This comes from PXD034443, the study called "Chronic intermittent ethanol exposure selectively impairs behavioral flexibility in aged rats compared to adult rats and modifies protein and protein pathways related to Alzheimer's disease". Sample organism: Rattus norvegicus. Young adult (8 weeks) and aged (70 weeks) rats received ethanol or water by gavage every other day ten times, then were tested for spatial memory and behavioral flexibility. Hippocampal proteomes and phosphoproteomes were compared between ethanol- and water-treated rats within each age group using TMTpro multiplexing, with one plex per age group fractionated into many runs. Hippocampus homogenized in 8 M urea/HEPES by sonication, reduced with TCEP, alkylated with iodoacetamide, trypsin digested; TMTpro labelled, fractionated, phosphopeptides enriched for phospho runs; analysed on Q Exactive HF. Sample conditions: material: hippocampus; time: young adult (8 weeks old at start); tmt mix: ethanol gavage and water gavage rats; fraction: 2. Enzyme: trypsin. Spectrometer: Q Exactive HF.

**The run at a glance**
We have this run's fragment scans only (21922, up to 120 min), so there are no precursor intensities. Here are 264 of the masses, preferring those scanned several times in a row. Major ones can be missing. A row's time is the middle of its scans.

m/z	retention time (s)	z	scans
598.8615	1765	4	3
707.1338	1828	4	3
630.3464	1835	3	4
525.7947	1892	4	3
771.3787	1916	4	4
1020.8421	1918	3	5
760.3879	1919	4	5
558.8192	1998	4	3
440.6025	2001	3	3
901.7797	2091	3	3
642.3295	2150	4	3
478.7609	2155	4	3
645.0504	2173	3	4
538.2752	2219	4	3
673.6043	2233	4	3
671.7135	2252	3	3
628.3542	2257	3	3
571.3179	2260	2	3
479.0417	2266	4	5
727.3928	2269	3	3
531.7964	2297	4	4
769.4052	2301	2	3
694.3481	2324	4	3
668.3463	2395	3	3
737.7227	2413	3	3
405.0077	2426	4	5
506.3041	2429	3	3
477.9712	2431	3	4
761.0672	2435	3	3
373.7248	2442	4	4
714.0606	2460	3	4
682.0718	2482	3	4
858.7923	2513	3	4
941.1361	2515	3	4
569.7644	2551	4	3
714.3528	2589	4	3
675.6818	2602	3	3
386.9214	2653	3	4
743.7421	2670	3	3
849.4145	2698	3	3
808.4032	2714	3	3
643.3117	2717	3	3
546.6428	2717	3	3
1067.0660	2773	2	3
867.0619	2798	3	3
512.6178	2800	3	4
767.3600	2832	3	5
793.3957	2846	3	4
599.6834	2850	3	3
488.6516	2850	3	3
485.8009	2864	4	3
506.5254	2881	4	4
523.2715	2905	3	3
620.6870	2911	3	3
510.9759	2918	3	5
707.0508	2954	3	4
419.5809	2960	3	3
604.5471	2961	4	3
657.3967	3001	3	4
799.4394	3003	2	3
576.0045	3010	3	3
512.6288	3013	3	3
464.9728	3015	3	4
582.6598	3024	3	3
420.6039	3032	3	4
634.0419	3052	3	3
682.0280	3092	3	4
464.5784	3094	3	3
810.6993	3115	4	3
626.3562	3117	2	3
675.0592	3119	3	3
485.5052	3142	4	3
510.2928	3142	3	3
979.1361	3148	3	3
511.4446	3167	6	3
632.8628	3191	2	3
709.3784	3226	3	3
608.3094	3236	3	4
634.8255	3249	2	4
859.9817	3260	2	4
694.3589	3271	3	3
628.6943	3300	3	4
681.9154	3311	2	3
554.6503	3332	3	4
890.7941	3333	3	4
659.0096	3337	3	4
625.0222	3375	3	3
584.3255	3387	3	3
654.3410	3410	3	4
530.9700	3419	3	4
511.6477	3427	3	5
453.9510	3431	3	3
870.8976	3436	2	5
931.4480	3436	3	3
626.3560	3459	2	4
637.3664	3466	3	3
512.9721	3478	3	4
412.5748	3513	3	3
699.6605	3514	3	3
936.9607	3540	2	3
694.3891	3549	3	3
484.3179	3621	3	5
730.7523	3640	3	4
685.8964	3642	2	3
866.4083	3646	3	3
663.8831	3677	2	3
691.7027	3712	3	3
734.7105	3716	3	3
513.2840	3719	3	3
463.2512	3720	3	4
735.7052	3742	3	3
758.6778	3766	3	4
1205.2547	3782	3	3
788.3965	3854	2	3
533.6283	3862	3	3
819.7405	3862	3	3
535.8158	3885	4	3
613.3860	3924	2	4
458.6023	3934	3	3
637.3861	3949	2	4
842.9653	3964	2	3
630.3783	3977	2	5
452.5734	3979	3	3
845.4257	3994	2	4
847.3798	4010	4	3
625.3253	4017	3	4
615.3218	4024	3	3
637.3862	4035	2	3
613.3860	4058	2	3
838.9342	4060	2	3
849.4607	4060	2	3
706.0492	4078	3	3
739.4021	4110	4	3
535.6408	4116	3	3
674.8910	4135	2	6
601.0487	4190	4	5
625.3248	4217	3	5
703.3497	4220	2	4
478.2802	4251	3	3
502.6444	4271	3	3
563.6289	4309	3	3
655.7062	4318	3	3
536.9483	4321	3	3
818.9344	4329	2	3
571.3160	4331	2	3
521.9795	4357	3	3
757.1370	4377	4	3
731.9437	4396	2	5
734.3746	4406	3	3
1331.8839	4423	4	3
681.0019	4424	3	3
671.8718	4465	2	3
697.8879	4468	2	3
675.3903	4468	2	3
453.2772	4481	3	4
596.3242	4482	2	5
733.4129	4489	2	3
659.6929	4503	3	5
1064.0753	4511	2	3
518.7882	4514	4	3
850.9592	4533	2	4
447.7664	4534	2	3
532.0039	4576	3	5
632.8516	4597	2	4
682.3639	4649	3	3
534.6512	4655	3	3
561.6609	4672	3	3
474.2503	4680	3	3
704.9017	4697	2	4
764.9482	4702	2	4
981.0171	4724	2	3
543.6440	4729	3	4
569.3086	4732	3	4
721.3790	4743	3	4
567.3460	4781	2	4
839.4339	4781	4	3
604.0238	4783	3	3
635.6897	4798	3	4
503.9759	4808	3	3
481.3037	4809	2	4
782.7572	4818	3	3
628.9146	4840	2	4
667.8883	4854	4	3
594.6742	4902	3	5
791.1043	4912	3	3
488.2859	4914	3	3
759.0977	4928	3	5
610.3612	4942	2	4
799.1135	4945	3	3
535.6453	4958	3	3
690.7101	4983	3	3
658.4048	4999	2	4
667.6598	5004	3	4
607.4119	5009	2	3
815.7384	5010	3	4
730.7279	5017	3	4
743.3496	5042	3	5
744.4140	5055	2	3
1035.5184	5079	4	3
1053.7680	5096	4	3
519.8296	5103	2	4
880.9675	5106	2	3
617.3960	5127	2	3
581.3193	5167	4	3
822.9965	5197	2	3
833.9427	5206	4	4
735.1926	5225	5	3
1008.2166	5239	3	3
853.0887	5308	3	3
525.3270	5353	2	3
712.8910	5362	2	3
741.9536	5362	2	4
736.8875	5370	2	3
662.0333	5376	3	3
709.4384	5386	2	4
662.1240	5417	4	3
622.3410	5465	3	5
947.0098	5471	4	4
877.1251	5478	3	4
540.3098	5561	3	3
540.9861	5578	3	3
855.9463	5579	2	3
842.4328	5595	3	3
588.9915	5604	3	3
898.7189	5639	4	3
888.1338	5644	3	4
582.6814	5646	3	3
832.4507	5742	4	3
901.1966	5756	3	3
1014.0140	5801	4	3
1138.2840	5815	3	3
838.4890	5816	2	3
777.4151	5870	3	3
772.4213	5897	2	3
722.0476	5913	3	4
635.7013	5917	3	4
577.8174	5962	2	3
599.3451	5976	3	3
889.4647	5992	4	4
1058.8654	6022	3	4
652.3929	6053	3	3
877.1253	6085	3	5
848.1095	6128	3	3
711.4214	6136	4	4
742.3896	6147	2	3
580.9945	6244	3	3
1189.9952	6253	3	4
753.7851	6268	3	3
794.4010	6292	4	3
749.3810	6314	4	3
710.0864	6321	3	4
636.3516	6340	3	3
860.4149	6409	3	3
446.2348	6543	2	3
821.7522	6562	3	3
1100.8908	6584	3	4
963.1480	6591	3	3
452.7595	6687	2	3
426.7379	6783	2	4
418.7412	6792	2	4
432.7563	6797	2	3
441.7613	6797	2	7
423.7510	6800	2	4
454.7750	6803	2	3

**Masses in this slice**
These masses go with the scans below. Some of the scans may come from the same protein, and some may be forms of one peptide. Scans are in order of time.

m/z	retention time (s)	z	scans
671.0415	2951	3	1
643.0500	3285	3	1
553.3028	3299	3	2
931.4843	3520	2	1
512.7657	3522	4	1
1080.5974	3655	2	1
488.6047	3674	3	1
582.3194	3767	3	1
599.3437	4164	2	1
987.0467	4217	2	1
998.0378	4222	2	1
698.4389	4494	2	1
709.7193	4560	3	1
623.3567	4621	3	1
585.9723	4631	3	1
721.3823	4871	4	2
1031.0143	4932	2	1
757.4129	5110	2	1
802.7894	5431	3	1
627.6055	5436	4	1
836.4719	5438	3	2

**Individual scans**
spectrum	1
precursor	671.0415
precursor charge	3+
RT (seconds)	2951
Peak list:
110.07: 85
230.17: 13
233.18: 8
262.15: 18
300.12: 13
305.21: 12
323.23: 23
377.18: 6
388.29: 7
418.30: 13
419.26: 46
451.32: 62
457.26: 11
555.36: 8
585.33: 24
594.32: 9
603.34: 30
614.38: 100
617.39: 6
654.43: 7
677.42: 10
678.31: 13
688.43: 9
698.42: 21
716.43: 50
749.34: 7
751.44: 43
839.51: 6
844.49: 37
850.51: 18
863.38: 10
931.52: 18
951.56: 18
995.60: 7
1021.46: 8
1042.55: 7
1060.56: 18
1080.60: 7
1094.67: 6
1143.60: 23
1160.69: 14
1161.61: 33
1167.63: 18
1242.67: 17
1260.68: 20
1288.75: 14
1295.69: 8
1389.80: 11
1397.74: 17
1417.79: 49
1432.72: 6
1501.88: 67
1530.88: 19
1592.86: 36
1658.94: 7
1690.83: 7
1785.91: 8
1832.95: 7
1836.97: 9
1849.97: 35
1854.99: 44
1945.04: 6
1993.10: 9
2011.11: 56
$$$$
Peak annotations: 451.32 y1 +K(+304.21), 614.38 y2 +Y, 751.44 y3 +H, 850.51 y4 +V, 951.56 y5 +T, 1080.60 y6 +E, 1167.63 y7 +S, 1295.69 y8 +Q, 1592.86 y11 +PSL, 419.26 b1 +(+304.21)-N, 603.34 b3 +PS, 716.43 b4 +L, 844.49 b5 +Q, 931.52 b6 +S, 1060.56 b7 +E, 1161.61 b8 +T, 1260.68 b9 +V, 1397.74 b10 +H, 585.33 b3-H2O, 698.42 b4-H2O, 1042.55 b7-H2O, 1143.60 b8-H2O, 1242.67 b9-H2O, 688.43 a4, 2011.11 parent, 110.07 imm. H, 305.21 intact tag
Ranked matches:
1. (+304.21)-NPSLQSETVHYK(+304.21) (99%)

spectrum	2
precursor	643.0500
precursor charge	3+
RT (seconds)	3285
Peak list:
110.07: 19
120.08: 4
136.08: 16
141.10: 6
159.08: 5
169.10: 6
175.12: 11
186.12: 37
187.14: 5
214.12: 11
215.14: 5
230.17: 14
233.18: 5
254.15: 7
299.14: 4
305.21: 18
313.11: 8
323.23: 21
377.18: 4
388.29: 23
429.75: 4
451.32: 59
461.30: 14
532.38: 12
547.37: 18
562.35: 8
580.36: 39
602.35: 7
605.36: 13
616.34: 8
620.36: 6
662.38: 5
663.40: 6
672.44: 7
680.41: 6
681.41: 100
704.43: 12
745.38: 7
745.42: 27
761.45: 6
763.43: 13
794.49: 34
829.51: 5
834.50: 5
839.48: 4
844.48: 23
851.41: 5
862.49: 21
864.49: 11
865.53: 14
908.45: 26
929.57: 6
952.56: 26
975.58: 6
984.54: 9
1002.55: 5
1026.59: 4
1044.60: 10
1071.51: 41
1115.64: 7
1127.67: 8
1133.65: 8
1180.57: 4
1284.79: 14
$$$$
Peak annotations: 451.32 y1 +K(+304.21), 580.36 y2 +E, 681.41 y3 +T, 794.49 y4 +I, 865.53 y5 +A, 952.56 y6 +S, 532.38 b2 +VK(+304.21), 704.43 b4 +GD, 761.45 b5 +G, 862.49 b6 +T, 975.58 b7 +I, 1133.65 b9 +SA, 562.35 y2-H2O, 663.40 y3-H2O, 844.48 b6-H2O, 1044.60 b8-H2O, 1115.64 b9-H2O, 834.50 a6, 159.08 internal GT, 187.14 internal TI-CO, 215.14 internal TI, 605.36 internal K(+304.21)GD, 662.38 internal K(+304.21)GDG, 305.21 intact tag
Ranked matches:
1. VK(+304.21)GDGTISAITEK(+304.21) (99%)

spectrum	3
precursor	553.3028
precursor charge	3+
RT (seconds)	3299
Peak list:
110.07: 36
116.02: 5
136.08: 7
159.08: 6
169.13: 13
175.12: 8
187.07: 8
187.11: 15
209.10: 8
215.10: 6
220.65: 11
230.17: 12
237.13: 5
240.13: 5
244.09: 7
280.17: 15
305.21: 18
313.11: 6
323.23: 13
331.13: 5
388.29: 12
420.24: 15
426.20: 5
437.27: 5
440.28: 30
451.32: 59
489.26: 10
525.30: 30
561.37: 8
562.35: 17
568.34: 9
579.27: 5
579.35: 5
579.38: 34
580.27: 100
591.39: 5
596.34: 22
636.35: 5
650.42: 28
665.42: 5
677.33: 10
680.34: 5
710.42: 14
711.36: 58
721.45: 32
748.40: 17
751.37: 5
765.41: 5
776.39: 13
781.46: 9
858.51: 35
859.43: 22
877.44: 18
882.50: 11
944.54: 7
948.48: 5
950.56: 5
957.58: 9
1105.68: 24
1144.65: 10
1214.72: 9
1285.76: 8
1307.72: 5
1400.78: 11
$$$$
Peak annotations: 451.32 y1 +K(+304.21), 579.38 y2 +Q, 710.42 y3 +M, 781.46 y4 +A, 882.50 y5 +T, 420.24 b1 +(+304.21)-D, 580.27 b2 +C(+57.02), 677.33 b3 +P, 776.39 b4 +V, 877.44 b5 +T, 948.48 b6 +A, 561.37 y2-H2O, 562.35 y2-NH3, 859.43 b5-H2O, 748.40 a4, 305.21 intact tag
Ranked matches:
1. (+304.21)-DC(+57.02)PVTAMQK(+304.21) (99%)

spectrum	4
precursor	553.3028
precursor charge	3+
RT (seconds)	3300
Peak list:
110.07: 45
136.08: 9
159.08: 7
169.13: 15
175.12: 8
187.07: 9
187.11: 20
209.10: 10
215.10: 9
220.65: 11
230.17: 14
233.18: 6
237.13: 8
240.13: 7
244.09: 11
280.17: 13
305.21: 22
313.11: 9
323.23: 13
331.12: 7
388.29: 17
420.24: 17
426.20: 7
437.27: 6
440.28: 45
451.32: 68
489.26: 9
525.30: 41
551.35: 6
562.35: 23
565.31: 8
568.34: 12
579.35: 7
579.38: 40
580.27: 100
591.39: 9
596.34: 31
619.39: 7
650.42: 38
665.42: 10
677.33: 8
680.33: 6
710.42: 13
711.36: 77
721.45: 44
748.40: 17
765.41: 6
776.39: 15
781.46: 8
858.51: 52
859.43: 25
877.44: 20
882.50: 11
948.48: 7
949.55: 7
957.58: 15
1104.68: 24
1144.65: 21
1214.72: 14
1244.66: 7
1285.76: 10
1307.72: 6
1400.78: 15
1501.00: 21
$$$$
The same precursor as scan 3 and at about the same time. Shared peaks include that scan's b4, b5, b6, y1, y2, y3, y4 and y5.
Peak annotations: 451.32 y1 +K(+304.21), 579.38 y2 +Q, 710.42 y3 +M, 781.46 y4 +A, 882.50 y5 +T, 420.24 b1 +(+304.21)-D, 580.27 b2 +C(+57.02), 677.33 b3 +P, 776.39 b4 +V, 877.44 b5 +T, 948.48 b6 +A, 562.35 y2-NH3, 859.43 b5-H2O, 748.40 a4, 305.21 intact tag
Ranked matches:
1. (+304.21)-DC(+57.02)PVTAMQK(+304.21) (99%)

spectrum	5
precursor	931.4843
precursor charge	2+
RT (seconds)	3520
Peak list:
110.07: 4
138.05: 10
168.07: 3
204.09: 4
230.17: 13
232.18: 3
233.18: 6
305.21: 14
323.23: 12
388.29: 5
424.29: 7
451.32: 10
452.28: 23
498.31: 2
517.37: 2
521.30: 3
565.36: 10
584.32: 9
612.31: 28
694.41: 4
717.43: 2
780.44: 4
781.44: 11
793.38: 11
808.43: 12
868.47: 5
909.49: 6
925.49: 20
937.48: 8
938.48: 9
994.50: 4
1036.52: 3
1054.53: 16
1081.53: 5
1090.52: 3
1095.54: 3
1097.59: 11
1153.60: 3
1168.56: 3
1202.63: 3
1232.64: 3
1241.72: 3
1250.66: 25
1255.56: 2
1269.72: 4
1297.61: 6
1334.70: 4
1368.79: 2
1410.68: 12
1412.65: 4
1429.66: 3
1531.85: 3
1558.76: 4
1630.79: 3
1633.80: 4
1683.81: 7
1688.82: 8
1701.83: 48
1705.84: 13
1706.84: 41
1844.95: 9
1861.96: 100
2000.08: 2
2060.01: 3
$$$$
Peak annotations: 451.32 y1 +K(+304.21), 565.36 y2 +N, 694.41 y3 +E, 781.44 y4 +S, 868.47 y5 +S, 925.49 y6 +G, 1054.53 y7 +E, 1153.60 y8 +V, 1250.66 y9 +P, 1410.68 y10 +C(+57.02), 452.28 b1 +(+304.21)-F, 612.31 b2 +C(+57.02), 808.43 b4 +PV, 937.48 b5 +E, 994.50 b6 +G, 1081.53 b7 +S, 1168.56 b8 +S, 1297.61 b9 +E, 1036.52 y7-H2O, 1232.64 y9-H2O, 424.29 a1, 584.32 a2, 780.44 a4, 909.49 a5, 1861.96 parent, 305.21 intact tag, 938.48 b5 isotope
Ranked matches:
1. (+304.21)-FC(+57.02)PVEGSSENK(+304.21) (99%)

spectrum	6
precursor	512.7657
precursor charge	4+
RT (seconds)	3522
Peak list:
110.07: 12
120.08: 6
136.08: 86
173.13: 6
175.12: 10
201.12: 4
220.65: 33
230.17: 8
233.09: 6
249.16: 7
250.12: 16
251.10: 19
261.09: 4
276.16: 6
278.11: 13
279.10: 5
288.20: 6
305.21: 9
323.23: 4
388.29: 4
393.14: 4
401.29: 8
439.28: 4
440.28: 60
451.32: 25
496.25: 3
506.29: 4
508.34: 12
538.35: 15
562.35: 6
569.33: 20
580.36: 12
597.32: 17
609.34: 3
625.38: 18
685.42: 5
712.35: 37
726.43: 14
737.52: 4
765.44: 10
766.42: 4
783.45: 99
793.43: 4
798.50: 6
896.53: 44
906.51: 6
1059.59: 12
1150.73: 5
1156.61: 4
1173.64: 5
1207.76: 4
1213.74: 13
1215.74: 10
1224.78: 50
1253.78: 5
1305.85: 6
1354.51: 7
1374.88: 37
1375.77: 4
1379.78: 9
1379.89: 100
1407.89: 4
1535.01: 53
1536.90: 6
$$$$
Peak annotations: 175.12 y1 +R, 288.20 y2 +L, 401.29 y3 +L, 538.35 y4 +H, 625.38 y5 +S, 726.43 y6 +T, 783.45 y7 +G, 896.53 y8 +L, 1059.59 y9 +Y, 1173.64 y10 +N, 597.32 b2 +(+304.21)-YE, 712.35 b3 +N(+0.98), 765.44 y7-H2O, 766.42 y7-NH3, 1156.61 y10-NH3, 440.28 a1, 569.33 a2, 250.12 internal YN-CO, 251.10 internal N(+0.98)Y-CO, 278.11 internal YN, 279.10 internal N(+0.98)Y, 393.14 internal N(+0.98)YN, 110.07 imm. H, 136.08 imm. Y, 305.21 intact tag
Ranked matches:
1. (+304.21)-YEN(+0.98)YNYLGTSHLLR (99%)

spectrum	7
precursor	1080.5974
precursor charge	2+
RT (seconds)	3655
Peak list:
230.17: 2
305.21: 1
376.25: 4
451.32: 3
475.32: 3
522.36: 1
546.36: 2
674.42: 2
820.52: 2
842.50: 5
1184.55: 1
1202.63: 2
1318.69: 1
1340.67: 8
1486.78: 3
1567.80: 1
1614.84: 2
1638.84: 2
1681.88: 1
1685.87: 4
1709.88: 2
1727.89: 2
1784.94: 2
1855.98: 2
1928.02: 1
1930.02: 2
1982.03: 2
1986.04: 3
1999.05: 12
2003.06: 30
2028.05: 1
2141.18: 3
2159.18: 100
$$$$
Peak annotations: 451.32 y1 +K(+304.21), 522.36 y2 +A, 820.52 y5 +VQA, 1202.63 y9, 1486.78 y12 +GNL, 1614.84 y13 +Q, 1685.87 y14 +A, 1784.94 y15 +V, 376.25 b1 +(+304.21)-A, 475.32 b2 +V, 546.36 b3 +A, 674.42 b4 +Q, 1340.67 b11, 1567.80 b13 +VQ, 1638.84 b14 +A, 1709.88 b15 +A, 1681.88 a15, 305.21 intact tag
Ranked matches:
1. (+304.21)-AVAQGNLSSADVQAAK(+304.21) and a sodium ion in place of a proton (+21.982 Da), position not fixed by the fragments (90%)

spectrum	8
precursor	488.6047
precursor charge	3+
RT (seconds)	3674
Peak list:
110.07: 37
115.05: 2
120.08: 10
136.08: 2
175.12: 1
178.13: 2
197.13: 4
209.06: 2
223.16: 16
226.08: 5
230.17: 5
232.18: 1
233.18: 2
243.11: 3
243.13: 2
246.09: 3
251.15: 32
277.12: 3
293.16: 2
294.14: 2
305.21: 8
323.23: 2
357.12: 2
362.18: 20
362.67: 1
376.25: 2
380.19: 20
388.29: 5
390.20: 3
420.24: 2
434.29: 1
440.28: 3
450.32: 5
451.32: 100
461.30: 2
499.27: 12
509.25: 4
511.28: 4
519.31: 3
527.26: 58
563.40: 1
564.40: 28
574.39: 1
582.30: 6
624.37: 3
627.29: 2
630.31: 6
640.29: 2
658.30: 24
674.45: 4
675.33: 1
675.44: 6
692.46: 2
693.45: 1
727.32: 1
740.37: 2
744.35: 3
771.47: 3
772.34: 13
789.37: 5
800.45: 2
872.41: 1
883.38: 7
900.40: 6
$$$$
Peak annotations: 451.32 y1 +K(+304.21), 564.40 y2 +L, 692.46 y3 +Q, 251.15 b2 +HL, 380.19 b3 +E, 527.26 b4 +F, 658.30 b5 +M, 772.34 b6 +N, 900.40 b7 +Q, 434.29 y1-NH3, 674.45 y3-H2O, 675.44 y3-NH3, 362.18 b3-H2O, 509.25 b4-H2O, 640.29 b5-H2O, 883.38 b7-NH3, 223.16 a2, 499.27 a4, 630.31 a5, 744.35 a6, 872.41 a7, 243.11 internal NQ, 243.13 internal LE, 246.09 internal MN, 277.12 internal EF, 390.20 internal LEF, 110.07 imm. H, 120.08 imm. F, 305.21 intact tag
Ranked matches:
1. HLEFMNQLK(+304.21) (99%)

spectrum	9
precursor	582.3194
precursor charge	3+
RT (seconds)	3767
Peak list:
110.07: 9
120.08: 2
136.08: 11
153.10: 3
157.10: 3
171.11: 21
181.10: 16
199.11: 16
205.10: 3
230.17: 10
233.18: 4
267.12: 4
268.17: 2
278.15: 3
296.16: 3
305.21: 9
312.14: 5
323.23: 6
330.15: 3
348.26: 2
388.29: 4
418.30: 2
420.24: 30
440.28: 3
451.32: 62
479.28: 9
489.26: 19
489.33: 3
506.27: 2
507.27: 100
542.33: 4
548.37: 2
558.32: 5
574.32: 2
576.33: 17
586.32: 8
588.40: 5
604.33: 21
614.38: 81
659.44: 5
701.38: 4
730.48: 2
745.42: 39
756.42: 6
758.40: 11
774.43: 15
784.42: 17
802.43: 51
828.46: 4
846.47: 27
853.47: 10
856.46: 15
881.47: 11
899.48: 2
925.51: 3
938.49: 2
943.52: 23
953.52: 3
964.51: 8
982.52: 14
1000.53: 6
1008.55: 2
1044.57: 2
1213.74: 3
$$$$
Peak annotations: 451.32 y1 +K(+304.21), 614.38 y2 +Y, 745.42 y3 +M, 846.47 y4 +T, 943.52 y5 +P, 1044.57 y6 +T, 420.24 b1 +(+304.21)-D, 507.27 b2 +S, 604.33 b3 +P, 701.38 b4 +P, 802.43 b5 +T, 899.48 b6 +P, 1000.53 b7 +T, 828.46 y4-H2O, 925.51 y5-H2O, 489.26 b2-H2O, 586.32 b3-H2O, 784.42 b5-H2O, 881.47 b6-H2O, 982.52 b7-H2O, 479.28 a2, 576.33 a3, 774.43 a5, 171.11 internal PT-CO, 181.10 internal PT-H2O, 199.11 internal PT, 278.15 internal PPT-H2O, 296.16 internal PPT, 312.14 internal PTM-H2O, 330.15 internal PTM, 136.08 imm. Y, 305.21 intact tag
Ranked matches:
1. (+304.21)-DSPPTPTMYK(+304.21) (99%)

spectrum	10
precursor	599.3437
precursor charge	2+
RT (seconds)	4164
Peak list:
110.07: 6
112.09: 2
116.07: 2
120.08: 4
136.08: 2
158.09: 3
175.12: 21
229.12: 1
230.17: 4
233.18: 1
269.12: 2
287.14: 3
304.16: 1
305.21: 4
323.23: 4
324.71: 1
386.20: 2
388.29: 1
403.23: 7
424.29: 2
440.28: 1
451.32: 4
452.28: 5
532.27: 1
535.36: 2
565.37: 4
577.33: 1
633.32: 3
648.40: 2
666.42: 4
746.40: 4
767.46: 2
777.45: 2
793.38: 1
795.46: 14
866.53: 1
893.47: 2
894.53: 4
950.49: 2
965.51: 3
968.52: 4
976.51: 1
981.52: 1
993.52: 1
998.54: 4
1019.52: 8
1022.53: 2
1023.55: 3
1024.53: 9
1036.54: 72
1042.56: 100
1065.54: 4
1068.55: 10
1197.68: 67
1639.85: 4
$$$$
Peak annotations: 175.12 y1 +R, 304.16 y2 +E, 403.23 y3 +V, 532.27 y4 +E, 633.32 y5 +T, 746.40 y6 +L, 452.28 b1 +(+304.21)-F, 565.37 b2 +L, 666.42 b3 +T, 795.46 b4 +E, 894.53 b5 +V, 158.09 y1-NH3, 287.14 y2-NH3, 386.20 y3-NH3, 648.40 b3-H2O, 777.45 b4-H2O, 424.29 a1, 767.46 a4, 866.53 a5, 1197.68 parent, 112.09 imm. R-NH3, 120.08 imm. F, 305.21 intact tag
Ranked matches:
1. (+304.21)-FLTEVER (99%)

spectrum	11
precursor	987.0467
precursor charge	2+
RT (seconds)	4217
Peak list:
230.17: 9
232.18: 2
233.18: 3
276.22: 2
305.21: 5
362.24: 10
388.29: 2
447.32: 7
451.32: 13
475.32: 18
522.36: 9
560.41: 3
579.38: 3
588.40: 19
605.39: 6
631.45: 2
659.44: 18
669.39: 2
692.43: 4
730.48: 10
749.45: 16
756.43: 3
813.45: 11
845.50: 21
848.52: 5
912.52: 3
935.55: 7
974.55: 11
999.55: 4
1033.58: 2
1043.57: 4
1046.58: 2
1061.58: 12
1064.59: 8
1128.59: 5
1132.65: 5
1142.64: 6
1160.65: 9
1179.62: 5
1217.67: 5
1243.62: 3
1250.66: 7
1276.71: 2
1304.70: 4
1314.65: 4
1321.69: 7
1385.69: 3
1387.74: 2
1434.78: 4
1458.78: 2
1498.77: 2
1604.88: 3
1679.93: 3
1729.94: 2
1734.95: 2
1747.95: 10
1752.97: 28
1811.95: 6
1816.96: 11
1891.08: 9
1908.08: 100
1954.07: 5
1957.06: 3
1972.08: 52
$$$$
Peak annotations: 451.32 y1 +K(+304.21), 522.36 y2 +A, 669.39 y3 +M(+15.99), 756.43 y4 +S, 813.45 y5 +G, 912.52 y6 +V, 999.55 y7 +S, 1128.59 y8 +E, 1243.62 y9 +D, 1314.65 y10 +A, 1385.69 y11 +A, 1498.77 y12 +L, 362.24 b1 +(+304.21)-G, 475.32 b2 +I, 588.40 b3 +L, 659.44 b4 +A, 730.48 b5 +A, 845.50 b6 +D, 974.55 b7 +E, 1061.58 b8 +S, 1160.65 b9 +V, 1217.67 b10 +G, 1304.70 b11 +S, 605.39 y3-CH4SO, 692.43 y4-CH4SO, 749.45 y5-CH4SO, 848.52 y6-CH4SO, 935.55 y7-CH4SO, 1064.59 y8-CH4SO, 1179.62 y9-CH4SO, 1250.66 y10-CH4SO, 1321.69 y11-CH4SO, 1434.78 y12-CH4SO, 1043.57 b8-H2O, 1142.64 b9-H2O, 1387.74 b12-CH4SO, 1458.78 b13-CH4SO, 447.32 a2, 560.41 a3, 631.45 a4, 1033.58 a8, 1132.65 a9, 1276.71 a11, 305.21 intact tag
Ranked matches:
1. (+304.21)-GILAADESVGSM(+15.99)AK(+304.21) (99%)

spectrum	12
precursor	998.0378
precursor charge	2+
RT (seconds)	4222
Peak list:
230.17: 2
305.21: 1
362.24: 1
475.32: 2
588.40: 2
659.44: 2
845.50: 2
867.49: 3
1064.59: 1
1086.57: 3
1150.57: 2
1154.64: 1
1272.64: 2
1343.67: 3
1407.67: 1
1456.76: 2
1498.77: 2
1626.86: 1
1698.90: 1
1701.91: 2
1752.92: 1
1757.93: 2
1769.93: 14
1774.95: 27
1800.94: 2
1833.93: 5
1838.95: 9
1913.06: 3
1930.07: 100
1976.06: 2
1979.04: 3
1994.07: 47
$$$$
Peak annotations: 1150.57 y8, 1407.67 y11 +AAD, 362.24 b1 +(+304.21)-G, 475.32 b2 +I, 588.40 b3 +L, 659.44 b4 +A, 845.50 b6 +AD, 1086.57 y8-CH4SO, 1272.64 y10-CH4SO, 1343.67 y11-CH4SO, 1456.76 y12-CH4SO, 305.21 intact tag
Ranked matches:
1. (+304.21)-GILAADESVGSM(+15.99)AK(+304.21) with a sodium ion in place of a proton (+21.982 Da); the site is not settled (40%)
2. something else (60%)

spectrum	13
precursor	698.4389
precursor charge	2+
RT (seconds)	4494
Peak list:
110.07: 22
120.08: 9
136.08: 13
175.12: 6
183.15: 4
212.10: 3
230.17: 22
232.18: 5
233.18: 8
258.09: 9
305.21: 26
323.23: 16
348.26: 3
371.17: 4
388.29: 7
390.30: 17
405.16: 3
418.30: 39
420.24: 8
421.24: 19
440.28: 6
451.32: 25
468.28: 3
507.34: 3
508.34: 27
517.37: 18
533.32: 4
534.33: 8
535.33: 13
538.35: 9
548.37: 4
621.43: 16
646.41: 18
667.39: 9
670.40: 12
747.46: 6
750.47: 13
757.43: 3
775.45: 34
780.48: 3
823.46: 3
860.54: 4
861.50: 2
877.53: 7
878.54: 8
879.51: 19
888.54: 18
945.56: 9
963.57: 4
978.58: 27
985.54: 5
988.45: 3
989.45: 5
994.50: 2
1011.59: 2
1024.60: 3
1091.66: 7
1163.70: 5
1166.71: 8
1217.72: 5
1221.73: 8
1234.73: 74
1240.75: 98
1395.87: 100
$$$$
Peak annotations: 451.32 y1 +K(+304.21), 508.34 y2 +G, 621.43 y3 +L, 750.47 y4 +E, 879.51 y5 +E, 978.58 y6 +V, 418.30 b1 +(+304.21)-I, 517.37 b2 +V, 646.41 b3 +E, 775.45 b4 +E, 888.54 b5 +L, 945.56 b6 +G, 861.50 y5-H2O, 390.30 a1, 747.46 a4, 860.54 a5, 1395.87 parent, 305.21 intact tag
Ranked matches:
1. (+304.21)-IVEELGK(+304.21) (99%)

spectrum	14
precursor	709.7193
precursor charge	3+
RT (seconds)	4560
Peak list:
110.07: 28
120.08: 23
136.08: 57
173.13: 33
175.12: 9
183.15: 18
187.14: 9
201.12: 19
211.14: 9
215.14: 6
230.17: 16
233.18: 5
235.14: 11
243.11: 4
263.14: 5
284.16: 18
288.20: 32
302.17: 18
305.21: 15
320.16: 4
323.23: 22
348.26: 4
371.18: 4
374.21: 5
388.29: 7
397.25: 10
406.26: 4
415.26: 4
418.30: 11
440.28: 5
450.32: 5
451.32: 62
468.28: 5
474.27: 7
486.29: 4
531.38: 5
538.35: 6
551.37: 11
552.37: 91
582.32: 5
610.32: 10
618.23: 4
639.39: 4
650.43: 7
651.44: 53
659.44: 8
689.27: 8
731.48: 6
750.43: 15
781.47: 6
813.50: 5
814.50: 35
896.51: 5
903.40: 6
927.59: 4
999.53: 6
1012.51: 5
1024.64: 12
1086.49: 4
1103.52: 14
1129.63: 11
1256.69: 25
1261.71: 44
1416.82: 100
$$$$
Peak annotations: 451.32 y1 +K(+304.21), 552.37 y2 +T, 651.44 y3 +V, 814.50 y4 +Y, 927.59 y5 +L, 1024.64 y6 +P, 201.12 b2 +SI, 302.17 b3 +T, 415.26 b4 +I, 486.29 b5 +A, 1103.52 b10, 284.16 b3-H2O, 397.25 b4-H2O, 468.28 b5-H2O, 582.32 b6-H2O, 1086.49 b10-NH3, 173.13 a2, 183.15 internal PL-CO, 187.14 internal IT-CO, 211.14 internal PL, 215.14 internal IT, 235.14 internal YV-CO, 243.11 internal NQ, 263.14 internal YV, 371.18 internal C(+57.02)PL, 374.21 internal PLY, 136.08 imm. Y, 305.21 intact tag
Ranked matches:
1. SITIANQTNC(+57.02)PLYVTK(+304.21) (99%)

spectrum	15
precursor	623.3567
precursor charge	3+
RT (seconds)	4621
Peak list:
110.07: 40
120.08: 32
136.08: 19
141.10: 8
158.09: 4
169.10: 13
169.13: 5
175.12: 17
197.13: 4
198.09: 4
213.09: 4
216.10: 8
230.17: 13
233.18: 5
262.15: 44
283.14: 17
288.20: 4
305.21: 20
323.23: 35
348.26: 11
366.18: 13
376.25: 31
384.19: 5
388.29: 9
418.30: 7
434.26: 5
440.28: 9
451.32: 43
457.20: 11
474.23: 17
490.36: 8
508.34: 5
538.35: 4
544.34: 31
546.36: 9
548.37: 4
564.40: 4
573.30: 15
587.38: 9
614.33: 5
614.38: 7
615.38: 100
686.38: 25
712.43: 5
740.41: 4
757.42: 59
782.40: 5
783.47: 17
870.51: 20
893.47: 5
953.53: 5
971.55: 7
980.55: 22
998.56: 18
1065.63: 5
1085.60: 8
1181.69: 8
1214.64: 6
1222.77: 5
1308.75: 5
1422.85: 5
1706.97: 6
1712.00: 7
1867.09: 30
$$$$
Peak annotations: 175.12 y1 +R, 262.15 y2 +S, 474.23 y4 +PD, 573.30 y5 +V, 686.38 y6 +I, 757.42 y7 +A, 870.51 y8 +L, 971.55 y9 +T, 1085.60 y10 +N, 376.25 b1 +(+304.21)-A, 544.34 b3 +PA, 615.38 b4 +A, 712.43 b5 +P, 783.47 b6 +A, 998.56 b8 +NT, 158.09 y1-NH3, 457.20 y4-NH3, 980.55 b8-H2O, 348.26 a1, 587.38 a4, 141.10 internal PA-CO, 169.10 internal PA, 169.13 internal VP-CO, 197.13 internal VP, 198.09 internal NT-H2O, 213.09 internal PD, 216.10 internal NT, 283.14 internal PAN, 384.19 internal PANT, 305.21 intact tag
Ranked matches:
1. (+304.21)-APAAPANTLAIVPDSR (99%)

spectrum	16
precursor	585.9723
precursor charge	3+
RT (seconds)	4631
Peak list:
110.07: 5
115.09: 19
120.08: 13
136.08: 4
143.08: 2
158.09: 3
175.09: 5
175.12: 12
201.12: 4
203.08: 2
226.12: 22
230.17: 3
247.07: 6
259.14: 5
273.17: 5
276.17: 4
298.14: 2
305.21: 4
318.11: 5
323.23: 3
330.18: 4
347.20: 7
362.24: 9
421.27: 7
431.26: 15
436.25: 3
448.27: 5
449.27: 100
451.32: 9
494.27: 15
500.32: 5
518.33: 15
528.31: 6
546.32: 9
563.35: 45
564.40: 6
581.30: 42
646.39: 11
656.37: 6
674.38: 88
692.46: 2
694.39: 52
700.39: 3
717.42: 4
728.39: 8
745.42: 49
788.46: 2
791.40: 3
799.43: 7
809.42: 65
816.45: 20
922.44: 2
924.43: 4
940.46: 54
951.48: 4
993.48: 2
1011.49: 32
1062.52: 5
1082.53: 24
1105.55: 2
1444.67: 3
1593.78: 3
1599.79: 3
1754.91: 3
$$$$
Peak annotations: 175.12 y1 +R, 276.17 y2 +T, 347.20 y3 +A, 494.27 y4 +F, 581.30 y5 +S, 694.39 y6 +L, 809.42 y7 +D, 940.46 y8 +M, 1011.49 y9 +A, 1082.53 y10 +A, 362.24 b1 +(+304.21)-G, 449.27 b2 +S, 546.32 b3 +P, 674.38 b4 +Q, 745.42 b5 +A, 816.45 b6 +A, 1062.52 b8 +MD, 158.09 y1-NH3, 259.14 y2-NH3, 330.18 y3-NH3, 791.40 y7-H2O, 922.44 y8-H2O, 993.48 y9-H2O, 431.26 b2-H2O, 528.31 b3-H2O, 656.37 b4-H2O, 728.39 b5-NH3, 799.43 b6-NH3, 421.27 a2, 518.33 a3, 646.39 a4, 717.42 a5, 788.46 a6, 115.09 internal AA-CO, 143.08 internal AA, 175.09 internal AM-CO, 201.12 internal LS, 203.08 internal AM, 226.12 internal PQ, 247.07 internal MD, 318.11 internal AMD, 120.08 imm. F, 305.21 intact tag
Ranked matches:
1. (+304.21)-GSPQAAMDLSFATR (99%)

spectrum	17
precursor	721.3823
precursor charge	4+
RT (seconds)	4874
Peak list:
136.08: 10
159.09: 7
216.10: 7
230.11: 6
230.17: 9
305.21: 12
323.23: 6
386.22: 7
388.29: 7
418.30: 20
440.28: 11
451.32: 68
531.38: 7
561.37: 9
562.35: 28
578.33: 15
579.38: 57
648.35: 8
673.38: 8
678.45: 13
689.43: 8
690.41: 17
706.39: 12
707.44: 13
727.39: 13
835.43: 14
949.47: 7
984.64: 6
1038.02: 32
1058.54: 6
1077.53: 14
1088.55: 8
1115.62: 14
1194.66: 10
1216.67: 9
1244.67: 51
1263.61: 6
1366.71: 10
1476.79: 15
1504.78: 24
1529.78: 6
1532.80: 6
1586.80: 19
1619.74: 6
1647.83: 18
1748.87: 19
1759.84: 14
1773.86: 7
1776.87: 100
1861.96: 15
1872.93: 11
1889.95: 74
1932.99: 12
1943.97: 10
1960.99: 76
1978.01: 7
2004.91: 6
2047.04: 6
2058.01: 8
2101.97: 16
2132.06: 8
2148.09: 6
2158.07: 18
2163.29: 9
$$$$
Peak annotations: 451.32 y1 +K(+304.21), 579.38 y2 +Q, 707.44 y3 +Q, 418.30 b1 +(+304.21)-L, 578.33 b2 +C(+57.02), 706.39 b3 +Q, 835.43 b4 +E, 949.47 b5 +N, 1077.53 b6 +Q, 1263.61 b7 +W, 1532.80 b9 +LR, 1647.83 b10 +D, 1776.87 b11 +E, 1889.95 b12 +L, 1960.99 b13 +A, 1038.02 b14++ +N, 1088.55 b15++ +T, 561.37 y2-H2O, 562.35 y2-NH3, 689.43 y3-H2O, 690.41 y3-NH3, 1759.84 b11-NH3, 1872.93 b12-NH3, 1943.97 b13-NH3, 2058.01 b14-NH3, 2158.07 b15-H2O, 1748.87 a11, 1861.96 a12, 1932.99 a13, 216.10 internal NT, 230.11 internal TQ, 159.09 imm. W, 305.21 intact tag
Ranked matches:
1. (+304.21)-LC(+57.02)QENQWLRDELANTQQK(+304.21) (99%)

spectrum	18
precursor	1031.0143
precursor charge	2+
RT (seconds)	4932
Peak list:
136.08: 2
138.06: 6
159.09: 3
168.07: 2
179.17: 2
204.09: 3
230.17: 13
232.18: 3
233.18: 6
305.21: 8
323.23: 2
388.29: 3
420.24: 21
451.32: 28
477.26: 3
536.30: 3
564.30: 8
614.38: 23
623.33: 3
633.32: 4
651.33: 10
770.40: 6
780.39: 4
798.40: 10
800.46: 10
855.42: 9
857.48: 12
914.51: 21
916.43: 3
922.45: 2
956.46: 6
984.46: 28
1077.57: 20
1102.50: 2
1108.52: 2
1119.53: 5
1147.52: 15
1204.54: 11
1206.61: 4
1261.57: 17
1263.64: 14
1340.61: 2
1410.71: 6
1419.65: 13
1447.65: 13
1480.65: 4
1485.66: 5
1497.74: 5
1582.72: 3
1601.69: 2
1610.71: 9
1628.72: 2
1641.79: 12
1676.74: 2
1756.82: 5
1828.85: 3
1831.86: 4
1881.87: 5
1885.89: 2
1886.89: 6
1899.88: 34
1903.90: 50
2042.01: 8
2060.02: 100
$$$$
Peak annotations: 451.32 y1 +K(+304.21), 614.38 y2 +Y, 800.46 y3 +W, 857.48 y4 +G, 914.51 y5 +G, 1077.57 y6 +Y, 1206.61 y7 +E, 1263.64 y8 +G, 1410.71 y9 +F, 1497.74 y10 +S, 1641.79 y12 +GS, 420.24 b1 +(+304.21)-D, 477.26 b2 +G, 564.30 b3 +S, 651.33 b4 +S, 798.40 b5 +F, 855.42 b6 +G, 984.46 b7 +E, 1147.52 b8 +Y, 1204.54 b9 +G, 1261.57 b10 +G, 1447.65 b11 +W, 1610.71 b12 +Y, 633.32 b4-H2O, 780.39 b5-H2O, 536.30 a3, 623.33 a4, 770.40 a5, 956.46 a7, 1119.53 a8, 1419.65 a11, 1582.72 a12, 136.08 imm. Y, 159.09 imm. W, 305.21 intact tag
Ranked matches:
1. (+304.21)-DGSSFGEYGGWYK(+304.21) (99%)

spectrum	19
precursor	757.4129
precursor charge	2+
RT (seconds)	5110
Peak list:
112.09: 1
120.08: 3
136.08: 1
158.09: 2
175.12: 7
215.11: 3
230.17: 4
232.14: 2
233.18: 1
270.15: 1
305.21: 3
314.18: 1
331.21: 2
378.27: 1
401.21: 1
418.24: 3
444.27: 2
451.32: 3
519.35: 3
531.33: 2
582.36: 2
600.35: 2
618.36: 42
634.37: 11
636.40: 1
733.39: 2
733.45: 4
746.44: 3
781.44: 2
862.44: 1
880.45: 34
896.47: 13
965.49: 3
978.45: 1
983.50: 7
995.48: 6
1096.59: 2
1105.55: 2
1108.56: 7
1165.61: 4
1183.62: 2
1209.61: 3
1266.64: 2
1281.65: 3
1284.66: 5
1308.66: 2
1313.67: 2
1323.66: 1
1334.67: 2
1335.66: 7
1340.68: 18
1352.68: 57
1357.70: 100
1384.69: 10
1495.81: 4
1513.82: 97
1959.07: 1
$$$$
Peak annotations: 175.12 y1 +R, 232.14 y2 +G, 331.21 y3 +V, 418.24 y4 +S, 531.33 y5 +L, 618.36 y6 +S, 733.39 y7 +D, 880.45 y8 +F, 995.48 y9 +D, 1108.56 y10 +I, 519.35 b2 +(+304.21)-TI, 634.37 b3 +D, 781.44 b4 +F, 896.47 b5 +D, 983.50 b6 +S, 1096.59 b7 +L, 1183.62 b8 +S, 158.09 y1-NH3, 215.11 y2-NH3, 314.18 y3-NH3, 401.21 y4-NH3, 600.35 y6-H2O, 862.44 y8-H2O, 978.45 y9-NH3, 965.49 b6-H2O, 1165.61 b8-H2O, 378.27 a1, 1513.82 parent, 112.09 imm. R-NH3, 120.08 imm. F, 305.21 intact tag
Ranked matches:
1. (+304.21)-TIDFDSLSVGR (99%)

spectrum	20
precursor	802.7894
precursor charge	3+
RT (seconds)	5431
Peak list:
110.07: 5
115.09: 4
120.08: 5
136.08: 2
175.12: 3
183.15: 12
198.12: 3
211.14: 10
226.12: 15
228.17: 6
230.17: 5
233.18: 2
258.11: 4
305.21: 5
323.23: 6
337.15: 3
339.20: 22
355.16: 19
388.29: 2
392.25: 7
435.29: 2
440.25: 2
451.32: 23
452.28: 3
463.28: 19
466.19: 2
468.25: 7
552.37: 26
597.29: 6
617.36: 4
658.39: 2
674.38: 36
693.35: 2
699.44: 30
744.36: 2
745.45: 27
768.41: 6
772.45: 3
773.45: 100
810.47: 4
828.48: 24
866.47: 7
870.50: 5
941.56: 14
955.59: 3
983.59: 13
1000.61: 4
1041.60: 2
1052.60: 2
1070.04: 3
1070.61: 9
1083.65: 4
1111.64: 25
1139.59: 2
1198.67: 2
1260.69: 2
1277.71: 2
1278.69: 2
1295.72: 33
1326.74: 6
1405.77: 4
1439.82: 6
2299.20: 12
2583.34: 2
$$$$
Peak annotations: 451.32 y1 +K(+304.21), 552.37 y2 +T, 699.44 y3 +F, 828.48 y4 +E, 941.56 y5 +L, 1070.61 y6 +E, 1198.67 y7 +Q, 1295.72 y8 +P, 392.25 b1 +(+304.21)-S, 463.28 b2 +A, 617.36 b4 +PG, 674.38 b5 +G, 773.45 b6 +V, 870.50 b7 +P, 983.59 b8 +L, 1111.64 b9 +Q, 810.47 y4-H2O, 1052.60 y6-H2O, 1277.71 y8-H2O, 1278.69 y8-NH3, 1405.77 y9-H2O, 435.29 a2, 745.45 a6, 955.59 a8, 1083.65 a9, 183.15 internal PL-CO, 198.12 internal QP-CO, 211.14 internal PL, 226.12 internal QP, 258.11 internal QE, 337.15 internal PQE-H2O, 339.20 internal PLQ, 355.16 internal PQE, 468.25 internal PQEL, 597.29 internal PQELE, 693.35 internal PLQPQE, 744.36 internal PQELEF, 120.08 imm. F, 305.21 intact tag
Ranked matches:
1. (+304.21)-SAPGGVPLQPQELEFTK(+304.21) (99%)

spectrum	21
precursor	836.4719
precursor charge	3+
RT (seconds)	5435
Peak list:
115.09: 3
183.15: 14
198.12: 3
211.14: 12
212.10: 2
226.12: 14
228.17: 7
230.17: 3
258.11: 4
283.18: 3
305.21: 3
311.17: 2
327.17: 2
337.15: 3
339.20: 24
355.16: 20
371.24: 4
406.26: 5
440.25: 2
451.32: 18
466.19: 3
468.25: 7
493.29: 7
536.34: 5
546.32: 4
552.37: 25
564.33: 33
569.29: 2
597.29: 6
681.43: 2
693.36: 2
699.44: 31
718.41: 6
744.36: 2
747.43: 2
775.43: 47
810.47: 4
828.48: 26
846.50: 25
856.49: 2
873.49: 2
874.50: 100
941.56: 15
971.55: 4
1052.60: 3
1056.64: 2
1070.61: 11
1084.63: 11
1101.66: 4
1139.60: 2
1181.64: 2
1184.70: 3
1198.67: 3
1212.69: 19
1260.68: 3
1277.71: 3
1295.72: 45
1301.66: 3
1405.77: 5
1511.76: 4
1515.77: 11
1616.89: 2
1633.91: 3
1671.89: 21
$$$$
Relative to scan 20, this peptide measures about 101.05 Da heavier. Shared peaks include scan 20's y1, y2, y3, y4, y5, y6, y7 and y8. Shifted by that mass: scan 20's b1 to 493.29 (b2 here), b2 to 564.33 (b3 here), b4 to 718.41 (b5 here), b5 to 775.43 (b6 here), b6 to 874.50 (b7 here).
Peak annotations: 451.32 y1 +K(+304.21), 552.37 y2 +T, 699.44 y3 +F, 828.48 y4 +E, 941.56 y5 +L, 1070.61 y6 +E, 1198.67 y7 +Q, 1295.72 y8 +P, 1633.91 y11 +PLQ, 406.26 b1 +(+304.21)-T, 493.29 b2 +S, 564.33 b3 +A, 718.41 b5 +PG, 775.43 b6 +G, 874.50 b7 +V, 971.55 b8 +P, 1084.63 b9 +L, 1212.69 b10 +Q, 681.43 y3-H2O, 810.47 y4-H2O, 1052.60 y6-H2O, 1181.64 y7-NH3, 1277.71 y8-H2O, 1405.77 y9-H2O, 1616.89 y11-NH3, 546.32 b3-H2O, 856.49 b7-H2O, 536.34 a3, 747.43 a6, 846.50 a7, 1056.64 a9, 1184.70 a10, 183.15 internal PL-CO, 198.12 internal QP-CO, 211.14 internal PL, 212.10 internal PGG, 226.12 internal QP, 258.11 internal QE, 311.17 internal PGGV, 337.15 internal PQE-H2O, 339.20 internal PLQ, 355.16 internal PQE, 468.25 internal PQEL, 597.29 internal PQELE, 693.36 internal PLQPQE, 744.36 internal PQELEF, 305.21 intact tag
Ranked matches:
1. (+304.21)-TSAPGGVPLQPQELEFTK(+304.21) (99%)

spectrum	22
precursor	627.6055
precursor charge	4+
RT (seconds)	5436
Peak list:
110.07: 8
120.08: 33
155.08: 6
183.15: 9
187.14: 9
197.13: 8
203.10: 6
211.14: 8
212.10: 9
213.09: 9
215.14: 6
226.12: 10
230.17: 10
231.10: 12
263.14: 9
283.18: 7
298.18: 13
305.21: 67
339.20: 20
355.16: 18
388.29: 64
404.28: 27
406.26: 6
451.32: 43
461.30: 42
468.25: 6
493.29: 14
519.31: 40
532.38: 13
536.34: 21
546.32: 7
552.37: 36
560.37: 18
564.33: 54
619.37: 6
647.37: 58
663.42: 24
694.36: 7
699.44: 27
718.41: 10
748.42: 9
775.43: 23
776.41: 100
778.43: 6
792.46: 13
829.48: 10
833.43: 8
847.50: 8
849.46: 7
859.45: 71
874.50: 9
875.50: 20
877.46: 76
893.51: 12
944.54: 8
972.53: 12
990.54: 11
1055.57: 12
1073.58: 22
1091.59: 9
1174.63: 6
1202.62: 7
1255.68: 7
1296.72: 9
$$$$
Same neutral mass as scan 21, in a different charge state and at about the same time. The peaks in common include scan 21's b2, b3, b5, b6, b7, y1, y2 and y3.
Peak annotations: 451.32 y1 +K(+304.21), 552.37 y2 +T, 699.44 y3 +F, 406.26 b1 +(+304.21)-T, 493.29 b2 +S, 564.33 b3 +A, 718.41 b5 +PG, 775.43 b6 +G, 874.50 b7 +V, 546.32 b3-H2O, 536.34 a3, 212.10 internal PGG, 226.12 internal APG, 339.20 internal PLQ, 355.16 internal PQE, 468.25 internal PQEL, 120.08 imm. F, 305.21 intact tag
Ranked matches:
1. (+304.21)-TSAPGGVPLQPQELEFTK(+304.21) (99%)

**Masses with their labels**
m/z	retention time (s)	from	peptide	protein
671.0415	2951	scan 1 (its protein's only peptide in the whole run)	(+304.21)-NPSLQSETVHYK(+304.21)	Mgrn1 (rests on one peptide)
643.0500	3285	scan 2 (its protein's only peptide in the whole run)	VK(+304.21)GDGTISAITEK(+304.21)	Slc6a11 (rests on one peptide)
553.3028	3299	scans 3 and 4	(+304.21)-DC(+57.02)PVTAMQK(+304.21)	Atf2
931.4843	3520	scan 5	(+304.21)-FC(+57.02)PVEGSSENK(+304.21)	Dpysl2
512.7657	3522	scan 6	(+304.21)-YEN(+0.98)YNYLGTSHLLR	Uqcrc2
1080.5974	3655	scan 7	(+304.21)-AVAQGNLSSADVQAAK(+304.21) plus a sodium ion in place of a proton (+21.982 Da), site not determined	Uqcrc2
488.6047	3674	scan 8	HLEFMNQLK(+304.21)	Klc1
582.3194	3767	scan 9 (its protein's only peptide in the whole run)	(+304.21)-DSPPTPTMYK(+304.21)	Zdhhc5 (rests on one peptide)
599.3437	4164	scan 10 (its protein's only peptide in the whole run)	(+304.21)-FLTEVER	Minpp1 (rests on one peptide)
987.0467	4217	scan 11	(+304.21)-GILAADESVGSM(+15.99)AK(+304.21)	Aldoc
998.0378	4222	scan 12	(+304.21)-GILAADESVGSM(+15.99)AK(+304.21) plus a sodium ion in place of a proton (+21.982 Da), site not determined (only a guess)	Aldoc, if the peptide is right
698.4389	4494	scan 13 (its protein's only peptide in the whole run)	(+304.21)-IVEELGK(+304.21)	Desi2 (rests on one peptide)
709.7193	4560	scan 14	SITIANQTNC(+57.02)PLYVTK(+304.21)	Dpysl2
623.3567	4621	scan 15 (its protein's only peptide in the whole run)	(+304.21)-APAAPANTLAIVPDSR	Trpm3 (rests on one peptide)
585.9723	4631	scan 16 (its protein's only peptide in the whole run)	(+304.21)-GSPQAAMDLSFATR	Sntb1 (rests on one peptide)
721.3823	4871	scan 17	(+304.21)-LC(+57.02)QENQWLRDELANTQQK(+304.21)	Klc1
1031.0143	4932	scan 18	(+304.21)-DGSSFGEYGGWYK(+304.21)	Klc1
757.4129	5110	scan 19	(+304.21)-TIDFDSLSVGR	Dpysl2
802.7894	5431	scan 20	(+304.21)-SAPGGVPLQPQELEFTK(+304.21)	Uqcrc2
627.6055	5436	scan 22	(+304.21)-TSAPGGVPLQPQELEFTK(+304.21)	Uqcrc2
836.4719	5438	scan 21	(+304.21)-TSAPGGVPLQPQELEFTK(+304.21)	Uqcrc2

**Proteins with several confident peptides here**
- Scans 5, 14 and 19: 3 peptides of Dihydropyrimidinase-related protein 2 (Dpysl2, A0A8I6ANE0). These scans cover residues 38-59 and 340-355 of its 673 residues.
- Scans 6, 7, 20, 21 and 22: 4 peptides of Cytochrome b-c1 complex subunit 2, mitochondrial (Uqcrc2, P32551). These scans cover residues 24-41, 70-83 and 359-374 of its 452 residues.
- Scans 8, 17 and 18: 3 peptides of Kinesin light chain 1 (Klc1, P37285). These scans cover residues 113-130, 147-155 and 442-454 of its 560 residues.